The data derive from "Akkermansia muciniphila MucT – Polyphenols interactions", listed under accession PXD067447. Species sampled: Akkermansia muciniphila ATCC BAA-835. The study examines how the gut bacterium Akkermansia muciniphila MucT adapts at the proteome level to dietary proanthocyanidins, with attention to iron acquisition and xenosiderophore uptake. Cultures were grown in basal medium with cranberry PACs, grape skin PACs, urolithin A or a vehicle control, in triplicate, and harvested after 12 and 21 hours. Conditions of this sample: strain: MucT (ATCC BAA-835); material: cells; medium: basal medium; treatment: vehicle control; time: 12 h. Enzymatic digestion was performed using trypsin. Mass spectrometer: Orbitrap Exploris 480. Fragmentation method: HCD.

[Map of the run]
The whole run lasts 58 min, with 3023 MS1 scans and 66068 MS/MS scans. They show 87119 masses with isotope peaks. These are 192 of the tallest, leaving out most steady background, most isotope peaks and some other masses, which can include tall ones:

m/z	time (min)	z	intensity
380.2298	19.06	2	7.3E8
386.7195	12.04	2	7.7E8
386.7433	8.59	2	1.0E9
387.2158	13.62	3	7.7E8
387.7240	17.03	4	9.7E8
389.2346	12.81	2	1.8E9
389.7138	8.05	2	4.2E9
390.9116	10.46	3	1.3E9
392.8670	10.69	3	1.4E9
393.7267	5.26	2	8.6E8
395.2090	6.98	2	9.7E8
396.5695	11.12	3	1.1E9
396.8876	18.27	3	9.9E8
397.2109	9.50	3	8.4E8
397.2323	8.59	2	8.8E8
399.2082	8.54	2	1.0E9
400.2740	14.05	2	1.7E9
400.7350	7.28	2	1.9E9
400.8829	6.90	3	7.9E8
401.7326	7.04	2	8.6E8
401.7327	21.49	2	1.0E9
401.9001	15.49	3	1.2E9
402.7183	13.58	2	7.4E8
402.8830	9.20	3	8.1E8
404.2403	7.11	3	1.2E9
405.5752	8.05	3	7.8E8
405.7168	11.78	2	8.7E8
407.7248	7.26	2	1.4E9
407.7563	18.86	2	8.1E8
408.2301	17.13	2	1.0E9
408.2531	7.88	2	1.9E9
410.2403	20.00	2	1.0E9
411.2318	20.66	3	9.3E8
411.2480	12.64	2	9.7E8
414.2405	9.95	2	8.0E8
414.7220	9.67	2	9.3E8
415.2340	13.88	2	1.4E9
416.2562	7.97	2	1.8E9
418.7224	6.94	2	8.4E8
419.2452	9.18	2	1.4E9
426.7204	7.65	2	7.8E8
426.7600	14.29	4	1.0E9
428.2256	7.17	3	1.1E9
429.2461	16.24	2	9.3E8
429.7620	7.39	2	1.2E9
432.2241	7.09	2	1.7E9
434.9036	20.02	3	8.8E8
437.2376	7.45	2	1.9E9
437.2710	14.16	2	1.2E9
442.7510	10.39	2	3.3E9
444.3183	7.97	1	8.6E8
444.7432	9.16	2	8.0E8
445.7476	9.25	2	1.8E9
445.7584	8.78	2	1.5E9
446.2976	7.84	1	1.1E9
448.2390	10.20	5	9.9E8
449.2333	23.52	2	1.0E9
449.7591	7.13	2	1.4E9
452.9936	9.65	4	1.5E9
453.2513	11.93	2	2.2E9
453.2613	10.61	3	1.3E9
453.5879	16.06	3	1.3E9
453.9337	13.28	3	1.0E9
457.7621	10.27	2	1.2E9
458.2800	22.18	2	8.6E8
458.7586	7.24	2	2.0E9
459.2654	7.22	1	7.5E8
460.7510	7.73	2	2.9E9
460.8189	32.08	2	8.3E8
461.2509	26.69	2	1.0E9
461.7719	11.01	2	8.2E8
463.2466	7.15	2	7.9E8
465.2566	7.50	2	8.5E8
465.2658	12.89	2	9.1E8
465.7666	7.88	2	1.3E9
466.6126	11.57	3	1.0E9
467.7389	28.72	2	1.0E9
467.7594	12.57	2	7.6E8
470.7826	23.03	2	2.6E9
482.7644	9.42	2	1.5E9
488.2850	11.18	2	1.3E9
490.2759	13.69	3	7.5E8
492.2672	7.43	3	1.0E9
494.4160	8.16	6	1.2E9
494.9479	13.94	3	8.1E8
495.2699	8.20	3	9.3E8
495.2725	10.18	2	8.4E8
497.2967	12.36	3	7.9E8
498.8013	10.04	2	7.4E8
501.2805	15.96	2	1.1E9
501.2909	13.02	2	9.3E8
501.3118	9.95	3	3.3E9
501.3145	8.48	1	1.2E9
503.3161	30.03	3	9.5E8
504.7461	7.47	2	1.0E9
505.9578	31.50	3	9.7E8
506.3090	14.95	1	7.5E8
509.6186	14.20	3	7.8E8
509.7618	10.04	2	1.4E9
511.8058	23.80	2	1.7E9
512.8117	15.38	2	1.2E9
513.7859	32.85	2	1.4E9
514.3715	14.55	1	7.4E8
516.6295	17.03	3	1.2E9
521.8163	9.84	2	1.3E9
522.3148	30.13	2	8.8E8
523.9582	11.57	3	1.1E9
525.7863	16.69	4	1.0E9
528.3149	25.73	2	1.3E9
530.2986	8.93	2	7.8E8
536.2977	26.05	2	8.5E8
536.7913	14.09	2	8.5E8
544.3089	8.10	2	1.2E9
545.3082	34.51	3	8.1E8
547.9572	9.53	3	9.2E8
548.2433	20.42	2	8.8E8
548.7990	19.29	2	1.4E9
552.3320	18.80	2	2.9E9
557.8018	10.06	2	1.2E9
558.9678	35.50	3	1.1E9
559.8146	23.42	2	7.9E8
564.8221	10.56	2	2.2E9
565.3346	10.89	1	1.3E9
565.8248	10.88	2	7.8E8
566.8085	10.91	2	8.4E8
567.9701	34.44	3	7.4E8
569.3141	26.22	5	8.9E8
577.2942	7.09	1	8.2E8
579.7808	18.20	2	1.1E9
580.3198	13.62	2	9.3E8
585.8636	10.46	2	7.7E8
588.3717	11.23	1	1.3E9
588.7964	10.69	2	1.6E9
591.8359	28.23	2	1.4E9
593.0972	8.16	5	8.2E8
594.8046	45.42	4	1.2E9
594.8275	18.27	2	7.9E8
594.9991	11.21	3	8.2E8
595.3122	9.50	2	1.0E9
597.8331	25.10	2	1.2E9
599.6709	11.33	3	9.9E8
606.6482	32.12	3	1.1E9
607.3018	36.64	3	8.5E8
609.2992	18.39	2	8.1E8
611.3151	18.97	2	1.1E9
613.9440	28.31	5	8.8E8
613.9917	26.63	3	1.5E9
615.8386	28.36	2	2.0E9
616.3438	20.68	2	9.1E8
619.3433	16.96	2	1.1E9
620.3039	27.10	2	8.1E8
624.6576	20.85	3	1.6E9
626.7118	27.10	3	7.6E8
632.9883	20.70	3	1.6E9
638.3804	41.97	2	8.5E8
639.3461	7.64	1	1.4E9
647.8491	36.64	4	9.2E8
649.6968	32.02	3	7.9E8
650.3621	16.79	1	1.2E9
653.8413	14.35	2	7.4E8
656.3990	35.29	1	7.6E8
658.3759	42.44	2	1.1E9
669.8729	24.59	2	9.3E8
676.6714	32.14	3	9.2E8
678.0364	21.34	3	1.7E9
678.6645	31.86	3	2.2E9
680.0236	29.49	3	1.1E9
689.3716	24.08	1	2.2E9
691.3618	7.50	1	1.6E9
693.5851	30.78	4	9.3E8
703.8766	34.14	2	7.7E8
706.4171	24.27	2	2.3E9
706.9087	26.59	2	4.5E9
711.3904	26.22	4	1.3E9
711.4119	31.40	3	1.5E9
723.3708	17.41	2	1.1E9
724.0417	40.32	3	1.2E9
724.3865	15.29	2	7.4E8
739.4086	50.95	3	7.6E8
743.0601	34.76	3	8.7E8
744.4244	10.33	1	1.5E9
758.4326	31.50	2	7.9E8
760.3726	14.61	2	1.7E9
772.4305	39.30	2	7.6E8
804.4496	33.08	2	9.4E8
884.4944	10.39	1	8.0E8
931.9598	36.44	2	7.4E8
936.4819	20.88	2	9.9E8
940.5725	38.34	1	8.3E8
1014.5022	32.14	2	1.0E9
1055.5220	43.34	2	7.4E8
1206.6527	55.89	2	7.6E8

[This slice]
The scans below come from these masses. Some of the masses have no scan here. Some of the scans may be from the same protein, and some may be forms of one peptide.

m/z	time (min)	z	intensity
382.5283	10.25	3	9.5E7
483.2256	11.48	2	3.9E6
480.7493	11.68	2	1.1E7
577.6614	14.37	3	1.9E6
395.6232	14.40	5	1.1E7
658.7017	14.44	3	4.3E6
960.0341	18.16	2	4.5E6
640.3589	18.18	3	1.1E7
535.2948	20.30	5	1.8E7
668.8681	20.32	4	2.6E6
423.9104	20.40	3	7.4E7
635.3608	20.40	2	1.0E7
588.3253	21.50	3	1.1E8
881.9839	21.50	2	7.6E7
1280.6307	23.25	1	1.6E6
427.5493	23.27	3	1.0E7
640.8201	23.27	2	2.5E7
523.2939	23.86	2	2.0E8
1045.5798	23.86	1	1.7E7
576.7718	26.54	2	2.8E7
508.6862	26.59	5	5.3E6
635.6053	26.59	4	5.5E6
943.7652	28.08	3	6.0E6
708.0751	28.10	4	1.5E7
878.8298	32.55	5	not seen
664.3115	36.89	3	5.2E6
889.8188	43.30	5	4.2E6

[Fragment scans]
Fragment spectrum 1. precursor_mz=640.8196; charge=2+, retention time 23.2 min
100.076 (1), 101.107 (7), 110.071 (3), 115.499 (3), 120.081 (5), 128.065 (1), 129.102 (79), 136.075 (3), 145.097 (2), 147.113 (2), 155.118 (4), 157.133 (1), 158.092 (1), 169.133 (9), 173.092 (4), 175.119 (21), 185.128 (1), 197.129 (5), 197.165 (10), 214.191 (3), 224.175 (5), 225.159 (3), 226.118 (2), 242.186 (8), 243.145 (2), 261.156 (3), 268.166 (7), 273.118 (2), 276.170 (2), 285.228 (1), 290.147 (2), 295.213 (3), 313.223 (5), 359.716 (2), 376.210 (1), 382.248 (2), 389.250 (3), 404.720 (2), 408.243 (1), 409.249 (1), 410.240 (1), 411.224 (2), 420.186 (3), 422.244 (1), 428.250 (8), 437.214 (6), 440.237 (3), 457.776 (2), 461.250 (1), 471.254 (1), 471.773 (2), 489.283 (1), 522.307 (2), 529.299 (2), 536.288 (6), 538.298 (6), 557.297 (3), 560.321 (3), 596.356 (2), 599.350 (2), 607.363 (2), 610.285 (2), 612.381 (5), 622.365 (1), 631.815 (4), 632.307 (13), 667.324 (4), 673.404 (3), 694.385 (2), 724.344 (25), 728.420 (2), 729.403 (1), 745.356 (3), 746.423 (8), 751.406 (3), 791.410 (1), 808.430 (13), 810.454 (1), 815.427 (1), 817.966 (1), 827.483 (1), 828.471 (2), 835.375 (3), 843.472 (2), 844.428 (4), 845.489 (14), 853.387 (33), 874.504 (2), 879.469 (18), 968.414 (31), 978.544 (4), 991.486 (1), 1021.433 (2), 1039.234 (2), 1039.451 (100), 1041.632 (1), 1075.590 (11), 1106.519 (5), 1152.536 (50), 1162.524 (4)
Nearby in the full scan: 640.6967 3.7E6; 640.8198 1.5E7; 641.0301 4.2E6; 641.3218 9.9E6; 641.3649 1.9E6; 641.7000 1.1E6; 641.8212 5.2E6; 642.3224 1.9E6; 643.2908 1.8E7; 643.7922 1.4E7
Interpretation: KLADEGMVFDR
ID confidence: high
Source protein: Sulfatase (Amuc_1033, B2UQX4)
Fragment matches: 101.11: a1; 120.08: imm F; 157.13: internal-LA-CO; 158.09: y1-NH3; 175.12: y1; 185.13: internal-LA; 214.19: a2; 224.18: b2-H2O; 225.16: b2-NH3; 242.19: b2; 273.12: y2-NH3; 285.23: a3; 290.15: y2; 295.21: b3-H2O; 313.22: b3; 410.24: b4-H2O; 411.22: b4-NH3; 420.19: y3-NH3; 428.25: b4; 437.21: y3; 529.30: a5; 536.29: y4; 557.30: b5; 631.82: prec-H2O(2+); 632.31: prec-NH3(2+); 667.32: y5; 724.34: y6; 745.36: b7; 835.38: y7-H2O; 844.43: b8; 853.39: y7; 968.41: y8; 991.49: b9; 1021.43: y9-H2O; 1039.45: y9; 1106.52: b10; 1152.54: y10
Probable co-eluting peptide: ATIANKFVPVAGGSAFKNK (3+, m/z 640.70): 147.11: y1; 173.09: b2; 261.16: y2; 389.25: y3; 471.25: b5; 599.35: b6; 694.39: y6; 746.42: b7; 751.41: y7; 808.43: y8; 845.49: b8; 879.47: y9; 1075.59: y11

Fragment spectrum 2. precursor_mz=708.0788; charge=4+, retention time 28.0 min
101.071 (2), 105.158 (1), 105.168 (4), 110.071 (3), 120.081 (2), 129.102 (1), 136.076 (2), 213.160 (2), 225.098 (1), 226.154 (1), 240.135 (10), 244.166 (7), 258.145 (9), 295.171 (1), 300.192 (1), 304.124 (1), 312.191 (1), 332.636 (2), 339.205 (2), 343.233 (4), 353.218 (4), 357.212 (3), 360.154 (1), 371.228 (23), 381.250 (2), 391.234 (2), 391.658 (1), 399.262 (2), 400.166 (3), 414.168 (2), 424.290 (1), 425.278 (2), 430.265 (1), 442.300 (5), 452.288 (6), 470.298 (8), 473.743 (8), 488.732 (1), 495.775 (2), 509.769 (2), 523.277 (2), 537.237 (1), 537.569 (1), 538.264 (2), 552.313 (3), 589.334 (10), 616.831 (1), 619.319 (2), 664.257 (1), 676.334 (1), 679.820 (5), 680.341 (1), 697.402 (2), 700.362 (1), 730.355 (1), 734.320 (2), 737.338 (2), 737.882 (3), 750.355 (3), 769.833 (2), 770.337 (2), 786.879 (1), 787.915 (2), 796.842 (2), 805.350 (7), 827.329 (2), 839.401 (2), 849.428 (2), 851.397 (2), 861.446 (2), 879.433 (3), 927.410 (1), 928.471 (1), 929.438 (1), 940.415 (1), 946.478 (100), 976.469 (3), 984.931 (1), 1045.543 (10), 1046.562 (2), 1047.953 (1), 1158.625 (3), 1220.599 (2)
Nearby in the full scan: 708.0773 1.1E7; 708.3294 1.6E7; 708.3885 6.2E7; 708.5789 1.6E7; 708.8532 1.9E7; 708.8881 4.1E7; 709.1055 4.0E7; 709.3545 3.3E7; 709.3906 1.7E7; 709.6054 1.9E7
Interpretation: HSHMNGYLFNEHAAPFDGSQPTFPK
ID confidence: high
Source protein: Sulfatase (Amuc_1033, B2UQX4)
Fragment matches: 101.07: imm Q; 110.07: imm H; 120.08: imm F; 129.10: y1-H2O; 136.08: imm Y; 225.10: b2; 226.15: y2-H2O; 244.17: y2; 295.17: y5(2+); 304.12: b5(2+); 332.64: b6(2+); 391.23: y3; 414.17: b7(2+); 488.73: y9(2+); 537.24: b14(3+); 537.57: b14(3+)+i; 589.33: y5; 664.26: b6; 700.36: y6-NH3; 734.32: b12(2+); 750.36: y14(2+); 769.83: b13(2+); 770.34: b13(2+)+i; 796.84: b14-NH3(2+); 805.35: b14(2+); 827.33: b7; 861.45: y8; 927.41: b16(2+); 940.42: b8; 976.47: y9; 984.93: b17(2+); 1047.95: b19-H2O(2+); 1220.60: y11

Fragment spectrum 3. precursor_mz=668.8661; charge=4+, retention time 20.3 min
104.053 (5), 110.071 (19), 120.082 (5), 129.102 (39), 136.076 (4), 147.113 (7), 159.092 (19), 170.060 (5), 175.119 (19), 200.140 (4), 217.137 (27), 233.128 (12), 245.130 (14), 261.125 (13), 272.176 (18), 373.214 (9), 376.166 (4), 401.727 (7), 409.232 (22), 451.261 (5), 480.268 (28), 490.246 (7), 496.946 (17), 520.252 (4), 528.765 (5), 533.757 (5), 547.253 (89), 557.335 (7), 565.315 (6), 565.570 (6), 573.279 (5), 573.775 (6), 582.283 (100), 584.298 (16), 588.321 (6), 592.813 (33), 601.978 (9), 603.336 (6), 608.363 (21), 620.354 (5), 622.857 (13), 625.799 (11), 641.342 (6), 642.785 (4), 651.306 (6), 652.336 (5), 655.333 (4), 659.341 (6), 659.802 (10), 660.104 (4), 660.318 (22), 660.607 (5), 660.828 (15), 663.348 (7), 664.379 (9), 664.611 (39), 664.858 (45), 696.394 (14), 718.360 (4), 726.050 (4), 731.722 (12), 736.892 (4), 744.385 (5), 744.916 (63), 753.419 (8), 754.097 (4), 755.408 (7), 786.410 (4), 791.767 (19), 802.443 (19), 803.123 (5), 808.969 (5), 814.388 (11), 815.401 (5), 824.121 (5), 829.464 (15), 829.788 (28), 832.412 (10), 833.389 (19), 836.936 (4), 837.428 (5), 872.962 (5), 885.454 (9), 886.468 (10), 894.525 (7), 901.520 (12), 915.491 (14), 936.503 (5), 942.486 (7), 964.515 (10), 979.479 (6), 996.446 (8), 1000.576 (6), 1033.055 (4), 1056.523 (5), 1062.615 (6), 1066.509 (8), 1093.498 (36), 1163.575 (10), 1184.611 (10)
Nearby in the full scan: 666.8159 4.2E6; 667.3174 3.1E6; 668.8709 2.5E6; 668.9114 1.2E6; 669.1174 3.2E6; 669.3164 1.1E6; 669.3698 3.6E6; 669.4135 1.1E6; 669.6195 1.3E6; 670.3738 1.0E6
Interpretation: WLDQRDKNKPFMLVVGHKAPHR
ID confidence: high
Source protein: Sulfatase (Amuc_1033, B2UQX4)
Fragment matches: 104.05: imm M; 110.07: imm H; 120.08: imm F; 159.09: imm W; 175.12: y1; 200.14: internal-KA; 245.13: internal-PF; 272.18: a2; 373.21: y6(2+); 401.73: y7(2+); 409.23: y3; 451.26: y8(2+); 480.27: y4; 496.95: y13(3+); 520.25: b8-NH3(2+); 528.77: b8(2+); 557.34: y10(2+); 565.32: y19(4+); 565.57: y19(4+)+i; 584.30: b9-NH3(2+); 588.32: internal-PFMLV; 592.81: b9(2+); 608.36: y5; 620.35: y16(3+); 622.86: y11(2+); 641.34: b10(2+); 664.61: prec-NH3(4+); 664.86: prec-NH3(4+)+i; 696.39: y12(2+); 731.72: b18(3+); 744.92: y13(2+); 753.42: y19(3+); 755.41: b19(3+); 791.77: y20(3+); 802.44: y7; 808.97: y14(2+); 814.39: b6; 829.46: y21(3+); 836.94: b13(2+); 886.47: b14(2+); 901.52: y8; 942.49: b7; 964.52: b16(2+); 1000.58: y9; 1033.06: b17(2+); 1056.52: b8; 1184.61: b9

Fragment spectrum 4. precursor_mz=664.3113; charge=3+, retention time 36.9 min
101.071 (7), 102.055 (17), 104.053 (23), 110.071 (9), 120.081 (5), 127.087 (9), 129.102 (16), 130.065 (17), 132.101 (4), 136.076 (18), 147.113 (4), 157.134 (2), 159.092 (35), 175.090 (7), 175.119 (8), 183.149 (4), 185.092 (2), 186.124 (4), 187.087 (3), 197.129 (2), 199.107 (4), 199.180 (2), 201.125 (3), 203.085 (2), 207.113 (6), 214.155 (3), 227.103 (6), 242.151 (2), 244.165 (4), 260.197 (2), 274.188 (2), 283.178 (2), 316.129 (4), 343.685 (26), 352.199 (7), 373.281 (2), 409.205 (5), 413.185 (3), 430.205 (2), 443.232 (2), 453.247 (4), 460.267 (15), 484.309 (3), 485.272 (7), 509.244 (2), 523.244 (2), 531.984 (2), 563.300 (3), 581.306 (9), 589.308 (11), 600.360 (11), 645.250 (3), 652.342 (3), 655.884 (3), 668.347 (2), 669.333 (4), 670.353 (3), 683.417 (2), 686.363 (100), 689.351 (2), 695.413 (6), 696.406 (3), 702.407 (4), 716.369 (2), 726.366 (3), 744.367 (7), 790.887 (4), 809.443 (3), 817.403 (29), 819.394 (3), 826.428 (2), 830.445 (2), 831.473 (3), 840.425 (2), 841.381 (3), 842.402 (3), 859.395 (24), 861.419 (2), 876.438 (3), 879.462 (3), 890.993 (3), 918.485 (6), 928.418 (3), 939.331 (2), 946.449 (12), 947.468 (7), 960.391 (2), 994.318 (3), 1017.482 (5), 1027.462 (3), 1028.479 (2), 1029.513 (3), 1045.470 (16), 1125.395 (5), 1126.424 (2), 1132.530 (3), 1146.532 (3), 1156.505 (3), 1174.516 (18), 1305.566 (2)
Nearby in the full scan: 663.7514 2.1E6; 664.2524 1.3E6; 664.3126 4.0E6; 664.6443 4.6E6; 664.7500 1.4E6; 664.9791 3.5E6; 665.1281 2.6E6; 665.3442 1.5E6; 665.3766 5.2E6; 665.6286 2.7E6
Interpretation: TLHTQYDWEMPEWVR
ID confidence: high
Source protein: Sulfatase (Amuc_1033, B2UQX4)
Fragment matches: 101.07: imm Q; 102.06: imm E; 104.05: imm M; 110.07: imm H; 136.08: imm Y; 159.09: imm W; 175.12: y1; 197.13: b2-H2O; 199.11: internal-PE-CO; 227.10: internal-PE; 274.19: y2; 316.13: internal-WE; 343.69: y5(2+); 352.20: b3; 409.21: y6(2+); 413.19: internal-PEW; 430.21: b7(2+); 453.25: b4; 460.27: y3; 523.24: b8(2+); 563.30: b5-H2O; 581.31: b5; 589.31: y4; 668.35: y5-H2O; 669.33: y5-NH3; 686.36: y5; 716.37: a6; 744.37: b6; 817.40: y6; 841.38: b7-H2O; 859.40: b7; 946.45: y7; 1017.48: a8; 1027.46: b8-H2O; 1045.47: b8; 1132.53: y8; 1156.51: b9-H2O; 1174.52: b9; 1305.57: b10

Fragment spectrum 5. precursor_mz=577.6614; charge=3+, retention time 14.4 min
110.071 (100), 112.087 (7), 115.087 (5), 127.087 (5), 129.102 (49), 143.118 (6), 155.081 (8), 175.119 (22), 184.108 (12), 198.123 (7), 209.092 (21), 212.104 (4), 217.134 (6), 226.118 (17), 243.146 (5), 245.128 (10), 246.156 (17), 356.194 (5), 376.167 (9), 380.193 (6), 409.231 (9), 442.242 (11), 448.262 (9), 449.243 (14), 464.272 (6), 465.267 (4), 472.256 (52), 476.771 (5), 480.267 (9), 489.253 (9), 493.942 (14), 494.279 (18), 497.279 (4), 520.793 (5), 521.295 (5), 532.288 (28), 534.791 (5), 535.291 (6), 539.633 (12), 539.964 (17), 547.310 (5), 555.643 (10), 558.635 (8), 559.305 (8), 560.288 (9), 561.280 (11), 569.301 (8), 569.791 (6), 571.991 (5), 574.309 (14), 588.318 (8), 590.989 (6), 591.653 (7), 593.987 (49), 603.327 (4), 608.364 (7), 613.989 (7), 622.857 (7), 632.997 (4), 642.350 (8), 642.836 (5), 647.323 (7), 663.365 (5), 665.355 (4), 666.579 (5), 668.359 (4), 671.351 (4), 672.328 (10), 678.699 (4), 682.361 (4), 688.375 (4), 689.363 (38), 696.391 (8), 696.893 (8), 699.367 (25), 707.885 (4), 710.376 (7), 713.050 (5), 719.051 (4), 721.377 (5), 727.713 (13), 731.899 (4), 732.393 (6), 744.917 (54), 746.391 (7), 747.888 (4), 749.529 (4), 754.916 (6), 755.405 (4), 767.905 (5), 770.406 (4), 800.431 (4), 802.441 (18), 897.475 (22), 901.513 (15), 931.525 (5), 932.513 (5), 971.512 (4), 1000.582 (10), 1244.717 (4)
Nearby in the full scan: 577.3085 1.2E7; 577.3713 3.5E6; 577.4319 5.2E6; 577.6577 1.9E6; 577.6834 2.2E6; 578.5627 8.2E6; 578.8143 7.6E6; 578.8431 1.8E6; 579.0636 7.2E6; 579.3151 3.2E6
Against scan 3, the neutral mass is about 941.47 Da lighter. Recurring here: that scan's y4, y5, y7, y8, y9, y11(2+), y12(2+) and y13(2+).
Interpretation: NKPFMLVVGHKAPHR
ID confidence: high
Source protein: Sulfatase (Amuc_1033, B2UQX4)
Fragment matches: 110.07: imm H; 112.09: imm R-NH3; 175.12: y1; 226.12: b2-NH3; 243.15: b2; 376.17: internal-PFM; 409.23: y3; 465.27: b8(2+); 480.27: y4; 489.25: internal-PFML; 571.99: prec-NH3(3+); 588.32: internal-PFMLV; 608.36: y5; 622.86: y11(2+); 696.39: y12(2+); 696.89: y12(2+)+i; 744.92: y13(2+); 802.44: y7; 901.51: y8; 1000.58: y9; 1244.72: y11

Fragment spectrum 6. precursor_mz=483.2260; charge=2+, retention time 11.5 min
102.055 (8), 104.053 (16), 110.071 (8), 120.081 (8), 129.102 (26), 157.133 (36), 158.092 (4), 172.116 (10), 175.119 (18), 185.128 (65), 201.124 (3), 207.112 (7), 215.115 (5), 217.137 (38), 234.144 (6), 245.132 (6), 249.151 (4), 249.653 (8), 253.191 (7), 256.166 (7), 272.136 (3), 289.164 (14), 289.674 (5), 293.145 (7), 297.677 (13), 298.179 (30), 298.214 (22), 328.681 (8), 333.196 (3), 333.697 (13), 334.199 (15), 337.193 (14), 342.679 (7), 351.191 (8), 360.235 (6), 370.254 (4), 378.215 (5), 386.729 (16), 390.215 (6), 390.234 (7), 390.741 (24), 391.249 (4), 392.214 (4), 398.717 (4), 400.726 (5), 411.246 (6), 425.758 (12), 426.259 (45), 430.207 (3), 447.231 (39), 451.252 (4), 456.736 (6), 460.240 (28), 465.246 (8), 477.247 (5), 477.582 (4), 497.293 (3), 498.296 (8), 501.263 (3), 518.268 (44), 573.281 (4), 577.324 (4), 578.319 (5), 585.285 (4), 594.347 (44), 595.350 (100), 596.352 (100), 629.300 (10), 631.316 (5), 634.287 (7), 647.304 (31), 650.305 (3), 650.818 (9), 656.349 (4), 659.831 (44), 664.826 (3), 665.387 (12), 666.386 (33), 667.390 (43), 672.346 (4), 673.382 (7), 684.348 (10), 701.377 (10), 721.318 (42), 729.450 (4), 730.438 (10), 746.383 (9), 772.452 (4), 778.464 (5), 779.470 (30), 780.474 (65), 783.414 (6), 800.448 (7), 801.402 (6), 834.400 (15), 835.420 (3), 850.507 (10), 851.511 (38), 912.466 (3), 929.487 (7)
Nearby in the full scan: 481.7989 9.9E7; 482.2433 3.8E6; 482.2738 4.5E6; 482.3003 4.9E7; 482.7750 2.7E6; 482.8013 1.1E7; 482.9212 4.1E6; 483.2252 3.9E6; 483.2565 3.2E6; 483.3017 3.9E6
Interpretation: MLSC(+71.04)PESK
ID confidence: low
Source protein: Sulfatase (Amuc_1033, B2UQX4), if the peptide is right
Fragment matches: 102.06: imm E; 104.05: imm M; 129.10: y1-H2O; 217.14: a2; 234.14: y2; 245.13: b2; 460.24: y4; 634.29: y5; 721.32: y6; 834.40: y7

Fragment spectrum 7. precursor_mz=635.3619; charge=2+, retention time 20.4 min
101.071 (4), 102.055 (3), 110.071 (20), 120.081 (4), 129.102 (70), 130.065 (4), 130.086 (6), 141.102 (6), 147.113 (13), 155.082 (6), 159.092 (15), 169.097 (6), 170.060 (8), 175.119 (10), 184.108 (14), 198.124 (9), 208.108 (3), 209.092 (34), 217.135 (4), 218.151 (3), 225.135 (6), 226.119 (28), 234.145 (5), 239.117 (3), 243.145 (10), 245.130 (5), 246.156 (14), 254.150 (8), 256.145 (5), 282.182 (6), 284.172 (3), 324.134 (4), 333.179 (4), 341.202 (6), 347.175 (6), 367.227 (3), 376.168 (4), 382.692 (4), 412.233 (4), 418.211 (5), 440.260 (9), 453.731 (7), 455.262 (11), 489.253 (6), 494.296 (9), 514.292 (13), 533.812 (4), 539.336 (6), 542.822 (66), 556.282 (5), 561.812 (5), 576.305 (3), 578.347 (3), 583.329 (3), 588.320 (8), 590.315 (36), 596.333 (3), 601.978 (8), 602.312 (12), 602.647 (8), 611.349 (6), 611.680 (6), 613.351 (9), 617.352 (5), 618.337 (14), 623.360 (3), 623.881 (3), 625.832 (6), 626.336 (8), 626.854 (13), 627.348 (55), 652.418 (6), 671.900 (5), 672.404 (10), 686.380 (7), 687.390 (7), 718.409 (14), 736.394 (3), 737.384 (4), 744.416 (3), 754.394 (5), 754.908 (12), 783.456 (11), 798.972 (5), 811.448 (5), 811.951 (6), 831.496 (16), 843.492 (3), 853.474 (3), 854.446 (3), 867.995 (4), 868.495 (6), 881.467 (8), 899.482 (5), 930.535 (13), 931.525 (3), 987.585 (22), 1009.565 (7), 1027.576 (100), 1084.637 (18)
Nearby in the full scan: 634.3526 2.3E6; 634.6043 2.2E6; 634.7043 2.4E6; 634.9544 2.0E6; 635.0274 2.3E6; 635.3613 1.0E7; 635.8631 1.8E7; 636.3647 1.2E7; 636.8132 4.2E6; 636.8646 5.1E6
Against scan 5, this peptide measures about 461.25 Da lighter. Shared peaks include that scan's b2. Moved by the same mass, divided by the ion's charge: that scan's y5 to 147.11 (y1 here), y8 to 440.26 (y4 here), y9 to 539.34 (y5 here), y11 to 783.46 (y7 here), y13(2+) to 514.29 (y9(2+) here).
Interpretation: NKPFMLVVGHK
ID confidence: high
Source protein: Sulfatase (Amuc_1033, B2UQX4)
Fragment matches: 110.07: imm H; 120.08: imm F; 129.10: y1-H2O; 130.09: y1-NH3; 147.11: y1; 225.14: b2-H2O; 226.12: b2-NH3; 243.15: b2; 284.17: y2; 376.17: internal-PFM; 440.26: y4; 489.25: internal-PFML; 514.29: y9(2+); 539.34: y5; 578.35: y10(2+); 588.32: internal-PFMLV; 626.85: prec-NH3(2+); 652.42: y6; 687.39: internal-PFMLVV; 783.46: y7; 930.54: y8; 1027.58: y9
Probable co-eluting peptide: WPGVIKPGTTSK (2+, m/z 635.86): 234.15: y2; 590.32: y6; 718.41: y7; 831.50: y8; 987.59: y10; 1084.64: y11

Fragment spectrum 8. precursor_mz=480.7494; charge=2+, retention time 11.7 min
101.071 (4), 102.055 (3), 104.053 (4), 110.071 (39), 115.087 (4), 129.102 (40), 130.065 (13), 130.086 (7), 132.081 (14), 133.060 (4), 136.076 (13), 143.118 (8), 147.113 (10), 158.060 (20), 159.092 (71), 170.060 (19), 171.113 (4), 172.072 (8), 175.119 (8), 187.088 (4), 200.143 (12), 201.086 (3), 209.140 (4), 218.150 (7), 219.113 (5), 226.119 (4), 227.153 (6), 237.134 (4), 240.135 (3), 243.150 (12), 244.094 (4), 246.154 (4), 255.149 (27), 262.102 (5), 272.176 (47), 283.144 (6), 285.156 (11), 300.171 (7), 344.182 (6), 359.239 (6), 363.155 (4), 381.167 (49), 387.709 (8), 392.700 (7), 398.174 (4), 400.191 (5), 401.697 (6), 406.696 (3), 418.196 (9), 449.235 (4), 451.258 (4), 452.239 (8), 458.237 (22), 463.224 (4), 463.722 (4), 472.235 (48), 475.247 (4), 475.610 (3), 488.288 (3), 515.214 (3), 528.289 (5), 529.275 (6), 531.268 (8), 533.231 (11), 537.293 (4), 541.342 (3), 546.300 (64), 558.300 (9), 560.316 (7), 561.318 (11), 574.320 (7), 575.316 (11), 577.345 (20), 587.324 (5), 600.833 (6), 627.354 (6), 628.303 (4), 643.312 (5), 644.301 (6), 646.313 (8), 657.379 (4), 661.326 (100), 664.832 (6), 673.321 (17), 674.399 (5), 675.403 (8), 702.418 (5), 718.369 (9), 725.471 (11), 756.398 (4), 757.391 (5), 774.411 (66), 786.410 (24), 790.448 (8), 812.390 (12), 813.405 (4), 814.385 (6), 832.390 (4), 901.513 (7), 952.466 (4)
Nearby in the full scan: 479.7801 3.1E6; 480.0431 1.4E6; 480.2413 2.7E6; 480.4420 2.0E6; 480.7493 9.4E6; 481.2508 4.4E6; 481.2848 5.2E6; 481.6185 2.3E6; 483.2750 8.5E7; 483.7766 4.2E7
Interpretation: WLDQRDK
ID confidence: high
Source protein: Sulfatase (Amuc_1033, B2UQX4)
Fragment matches: 101.07: imm Q; 129.10: y1-H2O; 130.09: y1-NH3; 147.11: y1; 159.09: imm W; 272.18: a2; 300.17: b2; 387.71: y6(2+); 400.19: internal-DQR; 472.24: prec-NH3(2+); 528.29: y4-H2O; 529.28: y4-NH3; 546.30: y4; 643.31: y5-H2O; 644.30: y5-NH3; 661.33: y5; 756.40: y6-H2O; 757.39: y6-NH3; 774.41: y6; 814.39: b6

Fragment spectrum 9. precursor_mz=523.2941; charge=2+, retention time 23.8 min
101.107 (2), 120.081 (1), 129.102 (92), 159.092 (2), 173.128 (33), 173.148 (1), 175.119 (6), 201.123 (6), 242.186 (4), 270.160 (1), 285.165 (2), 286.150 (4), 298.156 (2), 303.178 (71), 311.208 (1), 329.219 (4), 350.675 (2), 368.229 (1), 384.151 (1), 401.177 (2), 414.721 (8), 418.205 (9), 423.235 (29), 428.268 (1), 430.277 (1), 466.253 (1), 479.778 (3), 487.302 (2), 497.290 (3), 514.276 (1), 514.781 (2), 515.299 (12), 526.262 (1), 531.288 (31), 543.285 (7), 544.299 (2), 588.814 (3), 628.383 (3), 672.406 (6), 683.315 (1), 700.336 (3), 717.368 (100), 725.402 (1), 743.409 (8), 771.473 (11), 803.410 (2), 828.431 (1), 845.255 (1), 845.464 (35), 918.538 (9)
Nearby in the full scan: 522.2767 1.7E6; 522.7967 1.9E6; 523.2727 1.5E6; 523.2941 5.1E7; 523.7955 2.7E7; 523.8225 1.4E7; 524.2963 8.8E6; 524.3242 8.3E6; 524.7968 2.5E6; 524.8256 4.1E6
Interpretation: SLKWLDQR
ID confidence: high
Source protein: Sulfatase (Amuc_1033, B2UQX4)
Fragment matches: 101.11: imm K; 159.09: imm W; 173.13: a2; 175.12: y1; 201.12: b2; 242.19: internal-LK; 285.17: y2-H2O; 286.15: y2-NH3; 303.18: y2; 311.21: b3-H2O; 329.22: b3; 350.68: y5-NH3(2+); 401.18: y3-NH3; 414.72: y6-NH3(2+); 418.21: y3; 423.24: y6(2+); 428.27: internal-LKW; 479.78: y7(2+); 487.30: a4; 497.29: b4-H2O; 514.78: prec-NH3(2+); 515.30: b4; 531.29: y4; 628.38: b5; 700.34: y5-NH3; 717.37: y5; 725.40: b6-H2O; 743.41: b6; 828.43: y6-NH3; 845.46: y6
Probable co-eluting peptide: KFVEIALAR (2+, m/z 523.82): 430.28: y4; 672.41: y6; 771.47: y7; 918.54: y8

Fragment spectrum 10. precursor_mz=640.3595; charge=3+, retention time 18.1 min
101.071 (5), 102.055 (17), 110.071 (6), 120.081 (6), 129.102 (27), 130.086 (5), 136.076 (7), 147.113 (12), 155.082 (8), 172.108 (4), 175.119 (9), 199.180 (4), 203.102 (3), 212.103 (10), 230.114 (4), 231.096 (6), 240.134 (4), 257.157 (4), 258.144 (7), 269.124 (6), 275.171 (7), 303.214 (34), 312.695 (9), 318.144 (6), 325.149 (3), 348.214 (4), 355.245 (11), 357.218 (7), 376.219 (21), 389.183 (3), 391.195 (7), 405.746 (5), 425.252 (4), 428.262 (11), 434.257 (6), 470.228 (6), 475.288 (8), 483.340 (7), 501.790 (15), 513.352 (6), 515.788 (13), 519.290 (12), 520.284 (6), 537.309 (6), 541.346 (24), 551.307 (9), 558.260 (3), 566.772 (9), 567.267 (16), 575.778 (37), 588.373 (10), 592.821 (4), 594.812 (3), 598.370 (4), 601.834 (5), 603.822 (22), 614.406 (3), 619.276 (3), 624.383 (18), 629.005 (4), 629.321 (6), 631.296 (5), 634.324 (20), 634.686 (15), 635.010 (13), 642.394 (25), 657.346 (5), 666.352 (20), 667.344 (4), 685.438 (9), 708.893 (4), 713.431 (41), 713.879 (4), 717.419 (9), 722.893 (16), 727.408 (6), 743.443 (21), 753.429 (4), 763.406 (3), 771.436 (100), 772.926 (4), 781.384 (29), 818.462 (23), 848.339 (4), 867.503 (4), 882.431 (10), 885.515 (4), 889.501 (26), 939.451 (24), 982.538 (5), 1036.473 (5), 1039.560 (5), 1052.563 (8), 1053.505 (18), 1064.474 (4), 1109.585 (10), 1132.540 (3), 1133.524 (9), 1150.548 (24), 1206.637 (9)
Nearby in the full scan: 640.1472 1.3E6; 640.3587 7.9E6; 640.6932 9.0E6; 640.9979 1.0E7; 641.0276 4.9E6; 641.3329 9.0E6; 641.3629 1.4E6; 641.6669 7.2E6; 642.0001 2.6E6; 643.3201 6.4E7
Interpretation: RVVKTEPGYATELVTQK
ID confidence: high
Source protein: Sulfatase (Amuc_1033, B2UQX4)
Fragment matches: 101.07: imm Q; 102.06: imm E; 120.08: b2-NH3(2+); 129.10: y1-H2O; 130.09: y1-NH3; 136.08: imm Y; 147.11: y1; 258.14: y2-NH3; 275.17: y2; 318.14: internal-PGY; 348.21: b6-H2O(2+); 355.25: b3; 357.22: b6(2+); 376.22: y3; 389.18: internal-PGYA; 405.75: b7(2+); 425.25: b8-H2O(2+); 434.26: b8(2+); 475.29: y4; 483.34: b4; 515.79: b9(2+); 551.31: b10(2+); 588.37: y5; 592.82: b11-H2O(2+); 594.81: y11-H2O(2+); 601.83: b11(2+); 603.82: y11(2+); 619.28: internal-PGYATE; 634.69: prec-NH3(3+); 657.35: b12-H2O(2+); 666.35: b12(2+); 685.44: a6; 713.43: b6; 717.42: y6; 722.89: b13(2+); 818.46: y7; 867.50: b8; 889.50: y8; 1052.56: y9; 1109.59: y10; 1206.64: y11
Probable co-eluting peptide: RIASITEPNGTFDTDKR (3+, m/z 641.00): 175.12: y1; 303.21: y2; 428.26: b4; 519.29: y4; 541.35: b5; 642.39: b6; 771.44: b7; 781.38: y6; 882.43: y7; 939.45: y8; 982.54: b9; 1039.56: b10; 1150.55: y10

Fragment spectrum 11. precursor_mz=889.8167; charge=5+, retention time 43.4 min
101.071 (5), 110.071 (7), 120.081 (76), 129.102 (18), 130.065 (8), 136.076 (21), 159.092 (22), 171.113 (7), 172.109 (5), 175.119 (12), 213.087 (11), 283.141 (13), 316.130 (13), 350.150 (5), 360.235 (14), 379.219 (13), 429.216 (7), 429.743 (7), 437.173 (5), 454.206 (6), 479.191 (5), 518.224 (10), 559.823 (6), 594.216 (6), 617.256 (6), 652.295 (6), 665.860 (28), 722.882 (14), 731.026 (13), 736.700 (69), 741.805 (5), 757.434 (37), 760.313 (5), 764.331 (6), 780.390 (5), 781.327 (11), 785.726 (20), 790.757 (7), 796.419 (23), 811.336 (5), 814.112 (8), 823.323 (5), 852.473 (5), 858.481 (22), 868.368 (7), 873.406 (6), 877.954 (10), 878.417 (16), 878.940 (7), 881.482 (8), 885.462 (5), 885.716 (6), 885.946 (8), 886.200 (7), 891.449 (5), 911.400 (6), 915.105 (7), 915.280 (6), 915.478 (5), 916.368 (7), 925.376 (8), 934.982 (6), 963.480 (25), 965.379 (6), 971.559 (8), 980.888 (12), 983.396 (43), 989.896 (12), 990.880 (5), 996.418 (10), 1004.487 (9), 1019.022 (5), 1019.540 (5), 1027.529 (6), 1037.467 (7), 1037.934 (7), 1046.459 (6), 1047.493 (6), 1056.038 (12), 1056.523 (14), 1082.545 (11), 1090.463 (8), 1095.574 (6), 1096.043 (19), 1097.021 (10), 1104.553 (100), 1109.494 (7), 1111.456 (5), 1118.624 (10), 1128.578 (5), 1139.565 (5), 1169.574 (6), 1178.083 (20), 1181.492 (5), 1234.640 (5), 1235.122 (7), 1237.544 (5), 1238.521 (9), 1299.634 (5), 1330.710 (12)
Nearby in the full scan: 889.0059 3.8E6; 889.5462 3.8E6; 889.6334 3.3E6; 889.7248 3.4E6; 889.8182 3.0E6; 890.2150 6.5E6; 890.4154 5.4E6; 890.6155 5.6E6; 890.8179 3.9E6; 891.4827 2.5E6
Interpretation: GDTSKYESNPTGFDYWEIFPGQGNYFNPDFITPGKDGKR
ID confidence: high
Source protein: a variant or close relative of Sulfatase (Amuc_1033, B2UQX4)
Fragment matches: 101.07: imm Q; 120.08: imm F; 136.08: imm Y; 159.09: y4(3+); 172.11: y3-NH3(2+); 175.12: y1; 213.09: internal-PD; 283.14: internal-PGQ; 316.13: internal-WE; 350.15: internal-YW; 360.24: y3; 379.22: y7(2+); 429.22: internal-WEI; 429.74: y8(2+); 454.21: internal-PGQGN; 479.19: internal-YWE; 518.22: internal-PTGFD; 559.82: y10(2+); 594.22: internal-DYWE; 652.30: b6; 665.86: y12(2+); 722.88: y13(2+); 736.70: y20(3+); 741.81: b14-NH3(2+); 757.43: y7; 781.33: b7; 785.73: y21(3+); 796.42: y14(2+); 823.32: b15-NH3(2+); 858.48: y8; 868.37: b8; 877.95: y15(2+); 878.42: y38(5+); 886.20: prec-H2O(5+); 916.37: b16-NH3(2+); 934.98: y16(2+); 963.48: y17(2+); 965.38: b9-NH3; 971.56: y9; 980.89: b17-NH3(2+); 1047.49: y19-NH3(2+); 1056.04: y19(2+); 1096.04: y20-NH3(2+); 1104.55: y20(2+); 1118.62: y10; 1169.57: y21-NH3(2+); 1178.08: y21(2+); 1234.64: y22(2+); 1237.54: b12; 1330.71: y12

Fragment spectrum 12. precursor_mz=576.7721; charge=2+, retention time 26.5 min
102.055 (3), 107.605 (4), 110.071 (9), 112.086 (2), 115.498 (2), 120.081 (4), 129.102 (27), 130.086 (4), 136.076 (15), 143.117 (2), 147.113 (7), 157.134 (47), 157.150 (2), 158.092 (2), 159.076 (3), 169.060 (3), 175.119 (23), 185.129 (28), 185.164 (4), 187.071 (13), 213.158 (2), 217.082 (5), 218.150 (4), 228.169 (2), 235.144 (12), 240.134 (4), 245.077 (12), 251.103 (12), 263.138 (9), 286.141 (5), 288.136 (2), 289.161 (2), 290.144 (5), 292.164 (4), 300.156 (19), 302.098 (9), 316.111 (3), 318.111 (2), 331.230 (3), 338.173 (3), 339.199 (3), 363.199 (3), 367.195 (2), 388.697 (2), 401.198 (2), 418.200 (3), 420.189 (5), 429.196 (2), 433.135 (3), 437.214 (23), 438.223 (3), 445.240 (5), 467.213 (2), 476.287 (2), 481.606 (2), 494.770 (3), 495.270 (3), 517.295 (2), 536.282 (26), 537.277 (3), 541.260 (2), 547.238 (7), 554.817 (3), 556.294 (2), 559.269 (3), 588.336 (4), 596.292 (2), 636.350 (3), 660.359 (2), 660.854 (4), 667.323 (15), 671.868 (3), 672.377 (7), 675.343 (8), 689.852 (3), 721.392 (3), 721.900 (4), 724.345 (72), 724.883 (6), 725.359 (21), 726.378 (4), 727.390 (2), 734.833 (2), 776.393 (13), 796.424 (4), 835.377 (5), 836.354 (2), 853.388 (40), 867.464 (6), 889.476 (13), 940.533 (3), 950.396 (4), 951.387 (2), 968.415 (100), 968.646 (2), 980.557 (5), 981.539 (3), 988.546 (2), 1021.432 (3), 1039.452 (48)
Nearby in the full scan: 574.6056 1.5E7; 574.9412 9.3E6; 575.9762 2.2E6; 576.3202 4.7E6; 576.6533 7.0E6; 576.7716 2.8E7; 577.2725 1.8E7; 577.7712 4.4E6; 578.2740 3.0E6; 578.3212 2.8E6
Relative to scan 1, this peptide measures about 128.10 Da lighter. Shared peaks include scan 1's y2, y3, y4, y5, y6, y7, y8 and y9. Shifted by that mass: scan 1's b3 to 185.13 (b2 here), b4 to 300.16 (b3 here), b5 to 429.20 (b4 here).
Interpretation: LADEGMVFDR
ID confidence: high
Source protein: Sulfatase (Amuc_1033, B2UQX4)
Fragment matches: 102.06: imm E; 112.09: imm R-NH3; 120.08: imm F; 157.13: a2; 158.09: y1-NH3; 159.08: internal-AD-CO; 175.12: y1; 185.13: b2; 187.07: internal-AD; 217.08: internal-DE-CO; 245.08: internal-DE; 288.14: internal-GMV; 290.14: y2; 300.16: b3; 302.10: internal-DEG; 318.11: internal-EGM; 420.19: y3-NH3; 429.20: b4; 433.14: internal-DEGM; 437.21: y3; 536.28: y4; 667.32: y5; 724.35: y6; 835.38: y7-H2O; 836.35: y7-NH3; 853.39: y7; 950.40: y8-H2O; 951.39: y8-NH3; 968.42: y8; 1021.43: y9-H2O; 1039.45: y9

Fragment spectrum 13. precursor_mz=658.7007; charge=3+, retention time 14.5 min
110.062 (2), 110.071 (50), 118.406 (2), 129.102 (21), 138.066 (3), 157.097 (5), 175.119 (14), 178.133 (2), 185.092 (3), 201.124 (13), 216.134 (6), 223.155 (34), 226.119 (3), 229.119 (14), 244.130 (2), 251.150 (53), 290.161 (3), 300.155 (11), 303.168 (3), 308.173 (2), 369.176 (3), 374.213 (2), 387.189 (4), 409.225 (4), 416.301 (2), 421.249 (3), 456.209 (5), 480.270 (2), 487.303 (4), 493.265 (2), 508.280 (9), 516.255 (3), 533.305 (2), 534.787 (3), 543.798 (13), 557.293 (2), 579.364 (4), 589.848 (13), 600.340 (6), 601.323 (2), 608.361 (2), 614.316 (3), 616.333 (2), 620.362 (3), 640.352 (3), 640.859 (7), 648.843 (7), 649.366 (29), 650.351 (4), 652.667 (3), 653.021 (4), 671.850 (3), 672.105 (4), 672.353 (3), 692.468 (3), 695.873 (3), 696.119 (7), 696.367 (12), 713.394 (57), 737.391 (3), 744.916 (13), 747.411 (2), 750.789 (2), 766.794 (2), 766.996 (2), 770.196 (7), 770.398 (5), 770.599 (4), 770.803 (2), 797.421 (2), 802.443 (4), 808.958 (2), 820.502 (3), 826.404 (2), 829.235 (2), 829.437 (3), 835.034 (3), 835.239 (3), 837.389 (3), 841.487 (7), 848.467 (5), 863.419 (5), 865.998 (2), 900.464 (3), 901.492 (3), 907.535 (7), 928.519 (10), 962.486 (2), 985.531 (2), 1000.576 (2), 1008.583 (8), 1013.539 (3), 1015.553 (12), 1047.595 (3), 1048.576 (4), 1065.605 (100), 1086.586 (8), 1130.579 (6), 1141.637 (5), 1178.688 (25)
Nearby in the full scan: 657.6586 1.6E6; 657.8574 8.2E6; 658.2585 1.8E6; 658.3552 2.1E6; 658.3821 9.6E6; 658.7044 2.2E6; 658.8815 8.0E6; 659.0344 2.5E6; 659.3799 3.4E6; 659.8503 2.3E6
Against scan 5, this peptide measures about 243.12 Da heavier. Shared peaks include that scan's y1, y3, y4, y5, y7, y9 and y13(2+).
Interpretation: DKNKPFMLVVGHKAPHR
ID confidence: fairly high
Source protein: Sulfatase (Amuc_1033, B2UQX4)
Fragment matches: 110.07: imm H; 175.12: y1; 216.13: a2; 226.12: b2-H2O; 244.13: b2; 409.23: y3; 480.27: y4; 608.36: y5; 620.36: y16(3+); 653.02: prec-NH3(3+); 744.92: y13(2+); 802.44: y7; 808.96: y14(2+); 866.00: y15(2+); 1000.58: y9
Probable co-eluting peptide: DLASSKPELQAR (2+, m/z 657.86): 229.12: b2; 300.16: b3; 374.21: y3; 387.19: b4; 713.39: y6; 841.49: y7; 928.52: y8; 1015.55: y9; 1086.59: y10

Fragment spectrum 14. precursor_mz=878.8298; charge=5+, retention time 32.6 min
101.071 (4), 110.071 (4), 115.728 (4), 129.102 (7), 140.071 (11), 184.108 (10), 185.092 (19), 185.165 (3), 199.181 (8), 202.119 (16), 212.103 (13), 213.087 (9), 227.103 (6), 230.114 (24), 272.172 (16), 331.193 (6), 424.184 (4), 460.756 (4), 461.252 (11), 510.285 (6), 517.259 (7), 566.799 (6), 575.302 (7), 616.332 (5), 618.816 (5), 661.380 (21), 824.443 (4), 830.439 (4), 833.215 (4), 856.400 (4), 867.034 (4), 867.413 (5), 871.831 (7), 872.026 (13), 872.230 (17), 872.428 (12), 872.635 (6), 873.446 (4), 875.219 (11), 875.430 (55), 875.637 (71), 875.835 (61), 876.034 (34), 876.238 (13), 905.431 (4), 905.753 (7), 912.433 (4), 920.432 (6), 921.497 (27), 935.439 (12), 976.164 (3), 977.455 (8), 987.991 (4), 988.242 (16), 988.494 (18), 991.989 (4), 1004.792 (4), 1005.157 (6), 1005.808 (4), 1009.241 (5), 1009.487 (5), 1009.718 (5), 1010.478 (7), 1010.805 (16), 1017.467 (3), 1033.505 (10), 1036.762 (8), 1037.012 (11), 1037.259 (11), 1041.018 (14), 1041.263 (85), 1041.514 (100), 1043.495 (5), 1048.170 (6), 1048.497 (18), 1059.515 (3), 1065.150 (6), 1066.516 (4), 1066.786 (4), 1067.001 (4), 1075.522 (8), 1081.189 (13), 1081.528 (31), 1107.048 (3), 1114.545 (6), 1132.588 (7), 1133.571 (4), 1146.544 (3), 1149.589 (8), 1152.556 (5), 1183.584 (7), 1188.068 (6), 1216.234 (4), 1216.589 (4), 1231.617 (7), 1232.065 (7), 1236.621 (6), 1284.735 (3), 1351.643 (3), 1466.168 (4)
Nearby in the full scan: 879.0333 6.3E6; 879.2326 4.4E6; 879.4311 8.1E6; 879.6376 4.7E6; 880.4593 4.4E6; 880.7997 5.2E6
Interpretation: QTPDQRPNIVVIVTDDHSYQTLGTCEKDSPMPYPNFRK
ID confidence: fairly high
Source protein: Sulfatase (Amuc_1033, B2UQX4)
Fragment matches: 101.07: a1; 110.07: imm H; 129.10: y1-H2O; 202.12: a2; 212.10: b2-H2O; 213.09: b2-NH3; 230.11: b2; 331.19: y5(2+); 424.18: b4-H2O; 461.25: y7(2+); 517.26: b9-NH3(2+); 566.80: b10-NH3(2+); 575.30: b10(2+); 616.33: b11-NH3(2+); 618.82: y10(2+); 661.38: y5; 824.44: y6; 830.44: b15-NH3(2+); 856.40: y14(2+); 875.22: prec-H2O(5+); 875.43: prec-NH3(5+); 875.64: prec-NH3(5+)+i; 875.84: prec-NH3(5+)+2i; 876.03: prec-NH3(5+)+3i; 905.43: y23(3+); 920.43: b8-NH3; 921.50: y7; 935.44: y16(2+); 977.46: y25(3+); 991.99: y17(2+); 1010.48: y26(3+); 1010.81: y26(3+)+i; 1033.51: b9-NH3; 1048.17: y27(3+); 1048.50: y27(3+)+i; 1081.19: b29(3+); 1081.53: b19-NH3(2+); 1132.59: b10-NH3; 1149.59: b10; 1188.07: y20(2+); 1236.62: y10; 1351.64: y11

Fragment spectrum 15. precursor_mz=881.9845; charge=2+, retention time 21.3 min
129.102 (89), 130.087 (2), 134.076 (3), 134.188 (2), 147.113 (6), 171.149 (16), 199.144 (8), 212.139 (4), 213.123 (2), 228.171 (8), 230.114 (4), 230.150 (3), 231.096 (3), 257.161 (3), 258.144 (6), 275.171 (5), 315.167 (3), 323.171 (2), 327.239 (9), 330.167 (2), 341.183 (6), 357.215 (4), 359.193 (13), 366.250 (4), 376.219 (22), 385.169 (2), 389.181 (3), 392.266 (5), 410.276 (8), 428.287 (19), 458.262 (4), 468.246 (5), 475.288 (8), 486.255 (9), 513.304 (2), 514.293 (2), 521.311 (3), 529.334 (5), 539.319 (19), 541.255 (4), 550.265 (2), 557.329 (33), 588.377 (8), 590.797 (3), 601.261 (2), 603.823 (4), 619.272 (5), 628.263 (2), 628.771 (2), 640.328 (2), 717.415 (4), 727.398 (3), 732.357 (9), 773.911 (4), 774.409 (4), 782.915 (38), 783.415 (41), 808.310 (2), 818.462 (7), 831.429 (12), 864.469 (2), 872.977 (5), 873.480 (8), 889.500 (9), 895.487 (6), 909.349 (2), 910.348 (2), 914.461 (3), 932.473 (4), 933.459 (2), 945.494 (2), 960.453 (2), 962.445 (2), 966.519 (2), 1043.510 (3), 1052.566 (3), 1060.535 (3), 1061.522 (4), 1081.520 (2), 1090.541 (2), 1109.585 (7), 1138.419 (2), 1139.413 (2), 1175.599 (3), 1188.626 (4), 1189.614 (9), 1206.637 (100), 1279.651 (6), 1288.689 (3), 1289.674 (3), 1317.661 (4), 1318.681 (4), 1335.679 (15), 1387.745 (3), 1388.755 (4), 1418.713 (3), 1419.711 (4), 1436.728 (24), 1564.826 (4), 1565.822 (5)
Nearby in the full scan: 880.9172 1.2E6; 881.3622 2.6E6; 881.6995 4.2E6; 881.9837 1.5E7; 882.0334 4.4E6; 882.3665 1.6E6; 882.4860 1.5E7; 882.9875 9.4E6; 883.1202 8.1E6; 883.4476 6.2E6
Against scan 10, this peptide measures about 156.10 Da lighter. The peaks in common include scan 10's y5, y6, y7, y8, y9, y10, y11 and y11(2+). Moved by the same mass: scan 10's b3 to 199.14 (b2 here), b4 to 327.24 (b3 here), b6 to 557.33 (b5 here).
Interpretation: VVKTEPGYATELVTQK
ID confidence: high
Source protein: Sulfatase (Amuc_1033, B2UQX4)
Fragment matches: 129.10: y1-H2O; 130.09: y1-NH3; 147.11: y1; 171.15: a2; 199.14: b2; 212.14: internal-KT-H2O; 228.17: internal-VK; 230.11: internal-TQ; 230.15: internal-KT; 231.10: internal-TE; 257.16: y2-H2O; 258.14: y2-NH3; 275.17: y2; 327.24: b3; 359.19: y3-NH3; 376.22: y3; 385.17: internal-TEPG; 389.18: internal-PGYA; 410.28: b4-H2O; 428.29: b4; 458.26: y4-NH3; 475.29: y4; 529.33: a5; 539.32: b5-H2O; 557.33: b5; 588.38: y5; 603.82: y11(2+); 619.27: internal-PGYATE; 717.42: y6; 773.91: y14-H2O(2+); 774.41: y14-NH3(2+); 782.92: y14(2+); 783.42: y14(2+)+i; 818.46: y7; 872.98: prec-H2O(2+); 873.48: prec-H2O(2+)+i; 889.50: y8; 1052.57: y9; 1109.59: y10; 1175.60: b11; 1188.63: y11-H2O; 1189.61: y11-NH3; 1206.64: y11; 1288.69: b12; 1317.66: y12-H2O; 1335.68: y12; 1387.75: b13; 1388.76: b13+i; 1418.71: y13-H2O; 1419.71: y13-NH3; 1436.73: y13; 1564.83: y14; 1565.82: y14+i

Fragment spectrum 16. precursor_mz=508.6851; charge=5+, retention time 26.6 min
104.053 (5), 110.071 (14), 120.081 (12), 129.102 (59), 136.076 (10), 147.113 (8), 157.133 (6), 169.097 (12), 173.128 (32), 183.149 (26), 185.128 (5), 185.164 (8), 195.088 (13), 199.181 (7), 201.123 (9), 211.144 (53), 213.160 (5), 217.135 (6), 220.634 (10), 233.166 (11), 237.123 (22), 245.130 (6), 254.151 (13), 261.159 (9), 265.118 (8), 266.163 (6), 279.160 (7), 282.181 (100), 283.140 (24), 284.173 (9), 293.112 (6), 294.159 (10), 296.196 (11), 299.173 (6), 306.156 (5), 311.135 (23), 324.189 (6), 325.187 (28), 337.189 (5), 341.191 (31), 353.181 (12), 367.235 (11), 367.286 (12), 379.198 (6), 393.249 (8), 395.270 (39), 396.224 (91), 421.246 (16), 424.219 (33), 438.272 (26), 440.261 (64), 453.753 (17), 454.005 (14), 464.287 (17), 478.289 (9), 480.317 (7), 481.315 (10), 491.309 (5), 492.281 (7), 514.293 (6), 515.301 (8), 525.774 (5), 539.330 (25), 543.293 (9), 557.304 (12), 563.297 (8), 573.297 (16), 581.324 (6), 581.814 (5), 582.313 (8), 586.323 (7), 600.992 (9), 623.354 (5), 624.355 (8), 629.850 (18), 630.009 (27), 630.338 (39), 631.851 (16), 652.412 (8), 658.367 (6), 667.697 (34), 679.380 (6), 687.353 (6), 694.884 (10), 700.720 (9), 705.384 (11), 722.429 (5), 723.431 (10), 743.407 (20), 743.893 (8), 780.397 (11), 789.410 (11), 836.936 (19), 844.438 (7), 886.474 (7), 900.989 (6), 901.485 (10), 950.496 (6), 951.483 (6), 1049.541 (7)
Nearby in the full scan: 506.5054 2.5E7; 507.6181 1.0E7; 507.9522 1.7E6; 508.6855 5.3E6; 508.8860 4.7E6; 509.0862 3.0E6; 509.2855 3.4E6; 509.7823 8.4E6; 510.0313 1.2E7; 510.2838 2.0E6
Against scan 7, the neutral mass is about 1269.68 Da heavier. Shared peaks include that scan's y1, y2, y4, y5 and y6.
Interpretation: SLKWLDQRDKNKPFMLVVGHK
ID confidence: high
Source protein: Sulfatase (Amuc_1033, B2UQX4)
Fragment matches: 104.05: imm M; 110.07: imm H; 120.08: imm F; 129.10: y1-H2O; 147.11: y1; 173.13: a2; 201.12: b2; 220.63: y4(2+); 266.16: y2-H2O; 284.17: y2; 294.16: internal-VGH; 341.19: y3; 440.26: y4; 514.29: b8(2+); 515.30: b4; 539.33: y5; 543.29: internal-KWLD; 563.30: b9-NH3(2+); 586.32: b14(3+); 630.01: b15(3+); 630.34: b15(3+)+i; 652.41: y6; 667.70: b16(3+); 700.72: b17(3+); 743.41: b6

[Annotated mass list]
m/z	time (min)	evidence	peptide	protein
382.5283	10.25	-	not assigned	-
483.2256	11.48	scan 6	MLSC(+71.04)PESK (only a guess)	Sulfatase (B2UQX4), if the peptide is right
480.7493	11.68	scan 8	WLDQRDK	Sulfatase (B2UQX4)
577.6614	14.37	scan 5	NKPFMLVVGHKAPHR	Sulfatase (B2UQX4)
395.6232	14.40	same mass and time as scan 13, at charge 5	DKNKPFMLVVGHKAPHR	Sulfatase (B2UQX4)
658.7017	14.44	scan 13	DKNKPFMLVVGHKAPHR	Sulfatase (B2UQX4)
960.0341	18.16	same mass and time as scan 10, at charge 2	RVVKTEPGYATELVTQK	Sulfatase (B2UQX4)
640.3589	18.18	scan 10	RVVKTEPGYATELVTQK	Sulfatase (B2UQX4)
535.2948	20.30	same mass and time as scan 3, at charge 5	WLDQRDKNKPFMLVVGHKAPHR	Sulfatase (B2UQX4)
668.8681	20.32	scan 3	WLDQRDKNKPFMLVVGHKAPHR	Sulfatase (B2UQX4)
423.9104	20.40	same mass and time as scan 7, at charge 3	NKPFMLVVGHK	Sulfatase (B2UQX4)
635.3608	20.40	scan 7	NKPFMLVVGHK	Sulfatase (B2UQX4)
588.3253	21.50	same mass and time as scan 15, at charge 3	VVKTEPGYATELVTQK	Sulfatase (B2UQX4)
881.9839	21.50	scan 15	VVKTEPGYATELVTQK	Sulfatase (B2UQX4)
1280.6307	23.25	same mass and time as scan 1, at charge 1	KLADEGMVFDR	Sulfatase (B2UQX4)
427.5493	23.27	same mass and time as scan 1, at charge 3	KLADEGMVFDR	Sulfatase (B2UQX4)
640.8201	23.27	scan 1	KLADEGMVFDR	Sulfatase (B2UQX4)
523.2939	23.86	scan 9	SLKWLDQR	Sulfatase (B2UQX4)
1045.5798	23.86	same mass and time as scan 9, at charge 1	SLKWLDQR	Sulfatase (B2UQX4)
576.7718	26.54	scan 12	LADEGMVFDR	Sulfatase (B2UQX4)
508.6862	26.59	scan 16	SLKWLDQRDKNKPFMLVVGHK	Sulfatase (B2UQX4)
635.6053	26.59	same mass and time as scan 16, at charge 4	SLKWLDQRDKNKPFMLVVGHK	Sulfatase (B2UQX4)
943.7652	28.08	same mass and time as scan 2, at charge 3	HSHMNGYLFNEHAAPFDGSQPTFPK	Sulfatase (B2UQX4)
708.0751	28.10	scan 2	HSHMNGYLFNEHAAPFDGSQPTFPK	Sulfatase (B2UQX4)
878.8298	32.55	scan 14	QTPDQRPNIVVIVTDDHSYQTLGTCEKDSPMPYPNFRK	Sulfatase (B2UQX4)
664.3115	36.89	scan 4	TLHTQYDWEMPEWVR	Sulfatase (B2UQX4)
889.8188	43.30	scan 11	GDTSKYESNPTGFDYWEIFPGQGNYFNPDFITPGKDGKR	a variant or close relative of Sulfatase (B2UQX4)

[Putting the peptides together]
- Scans 1, 2, 3, 4, 5, 7, 8, 9, 10, 11, 12, 13, 14, 15 and 16: 15 peptides of Sulfatase (Amuc_1033, B2UQX4) or of its close relatives. Scan 6 may belong here too.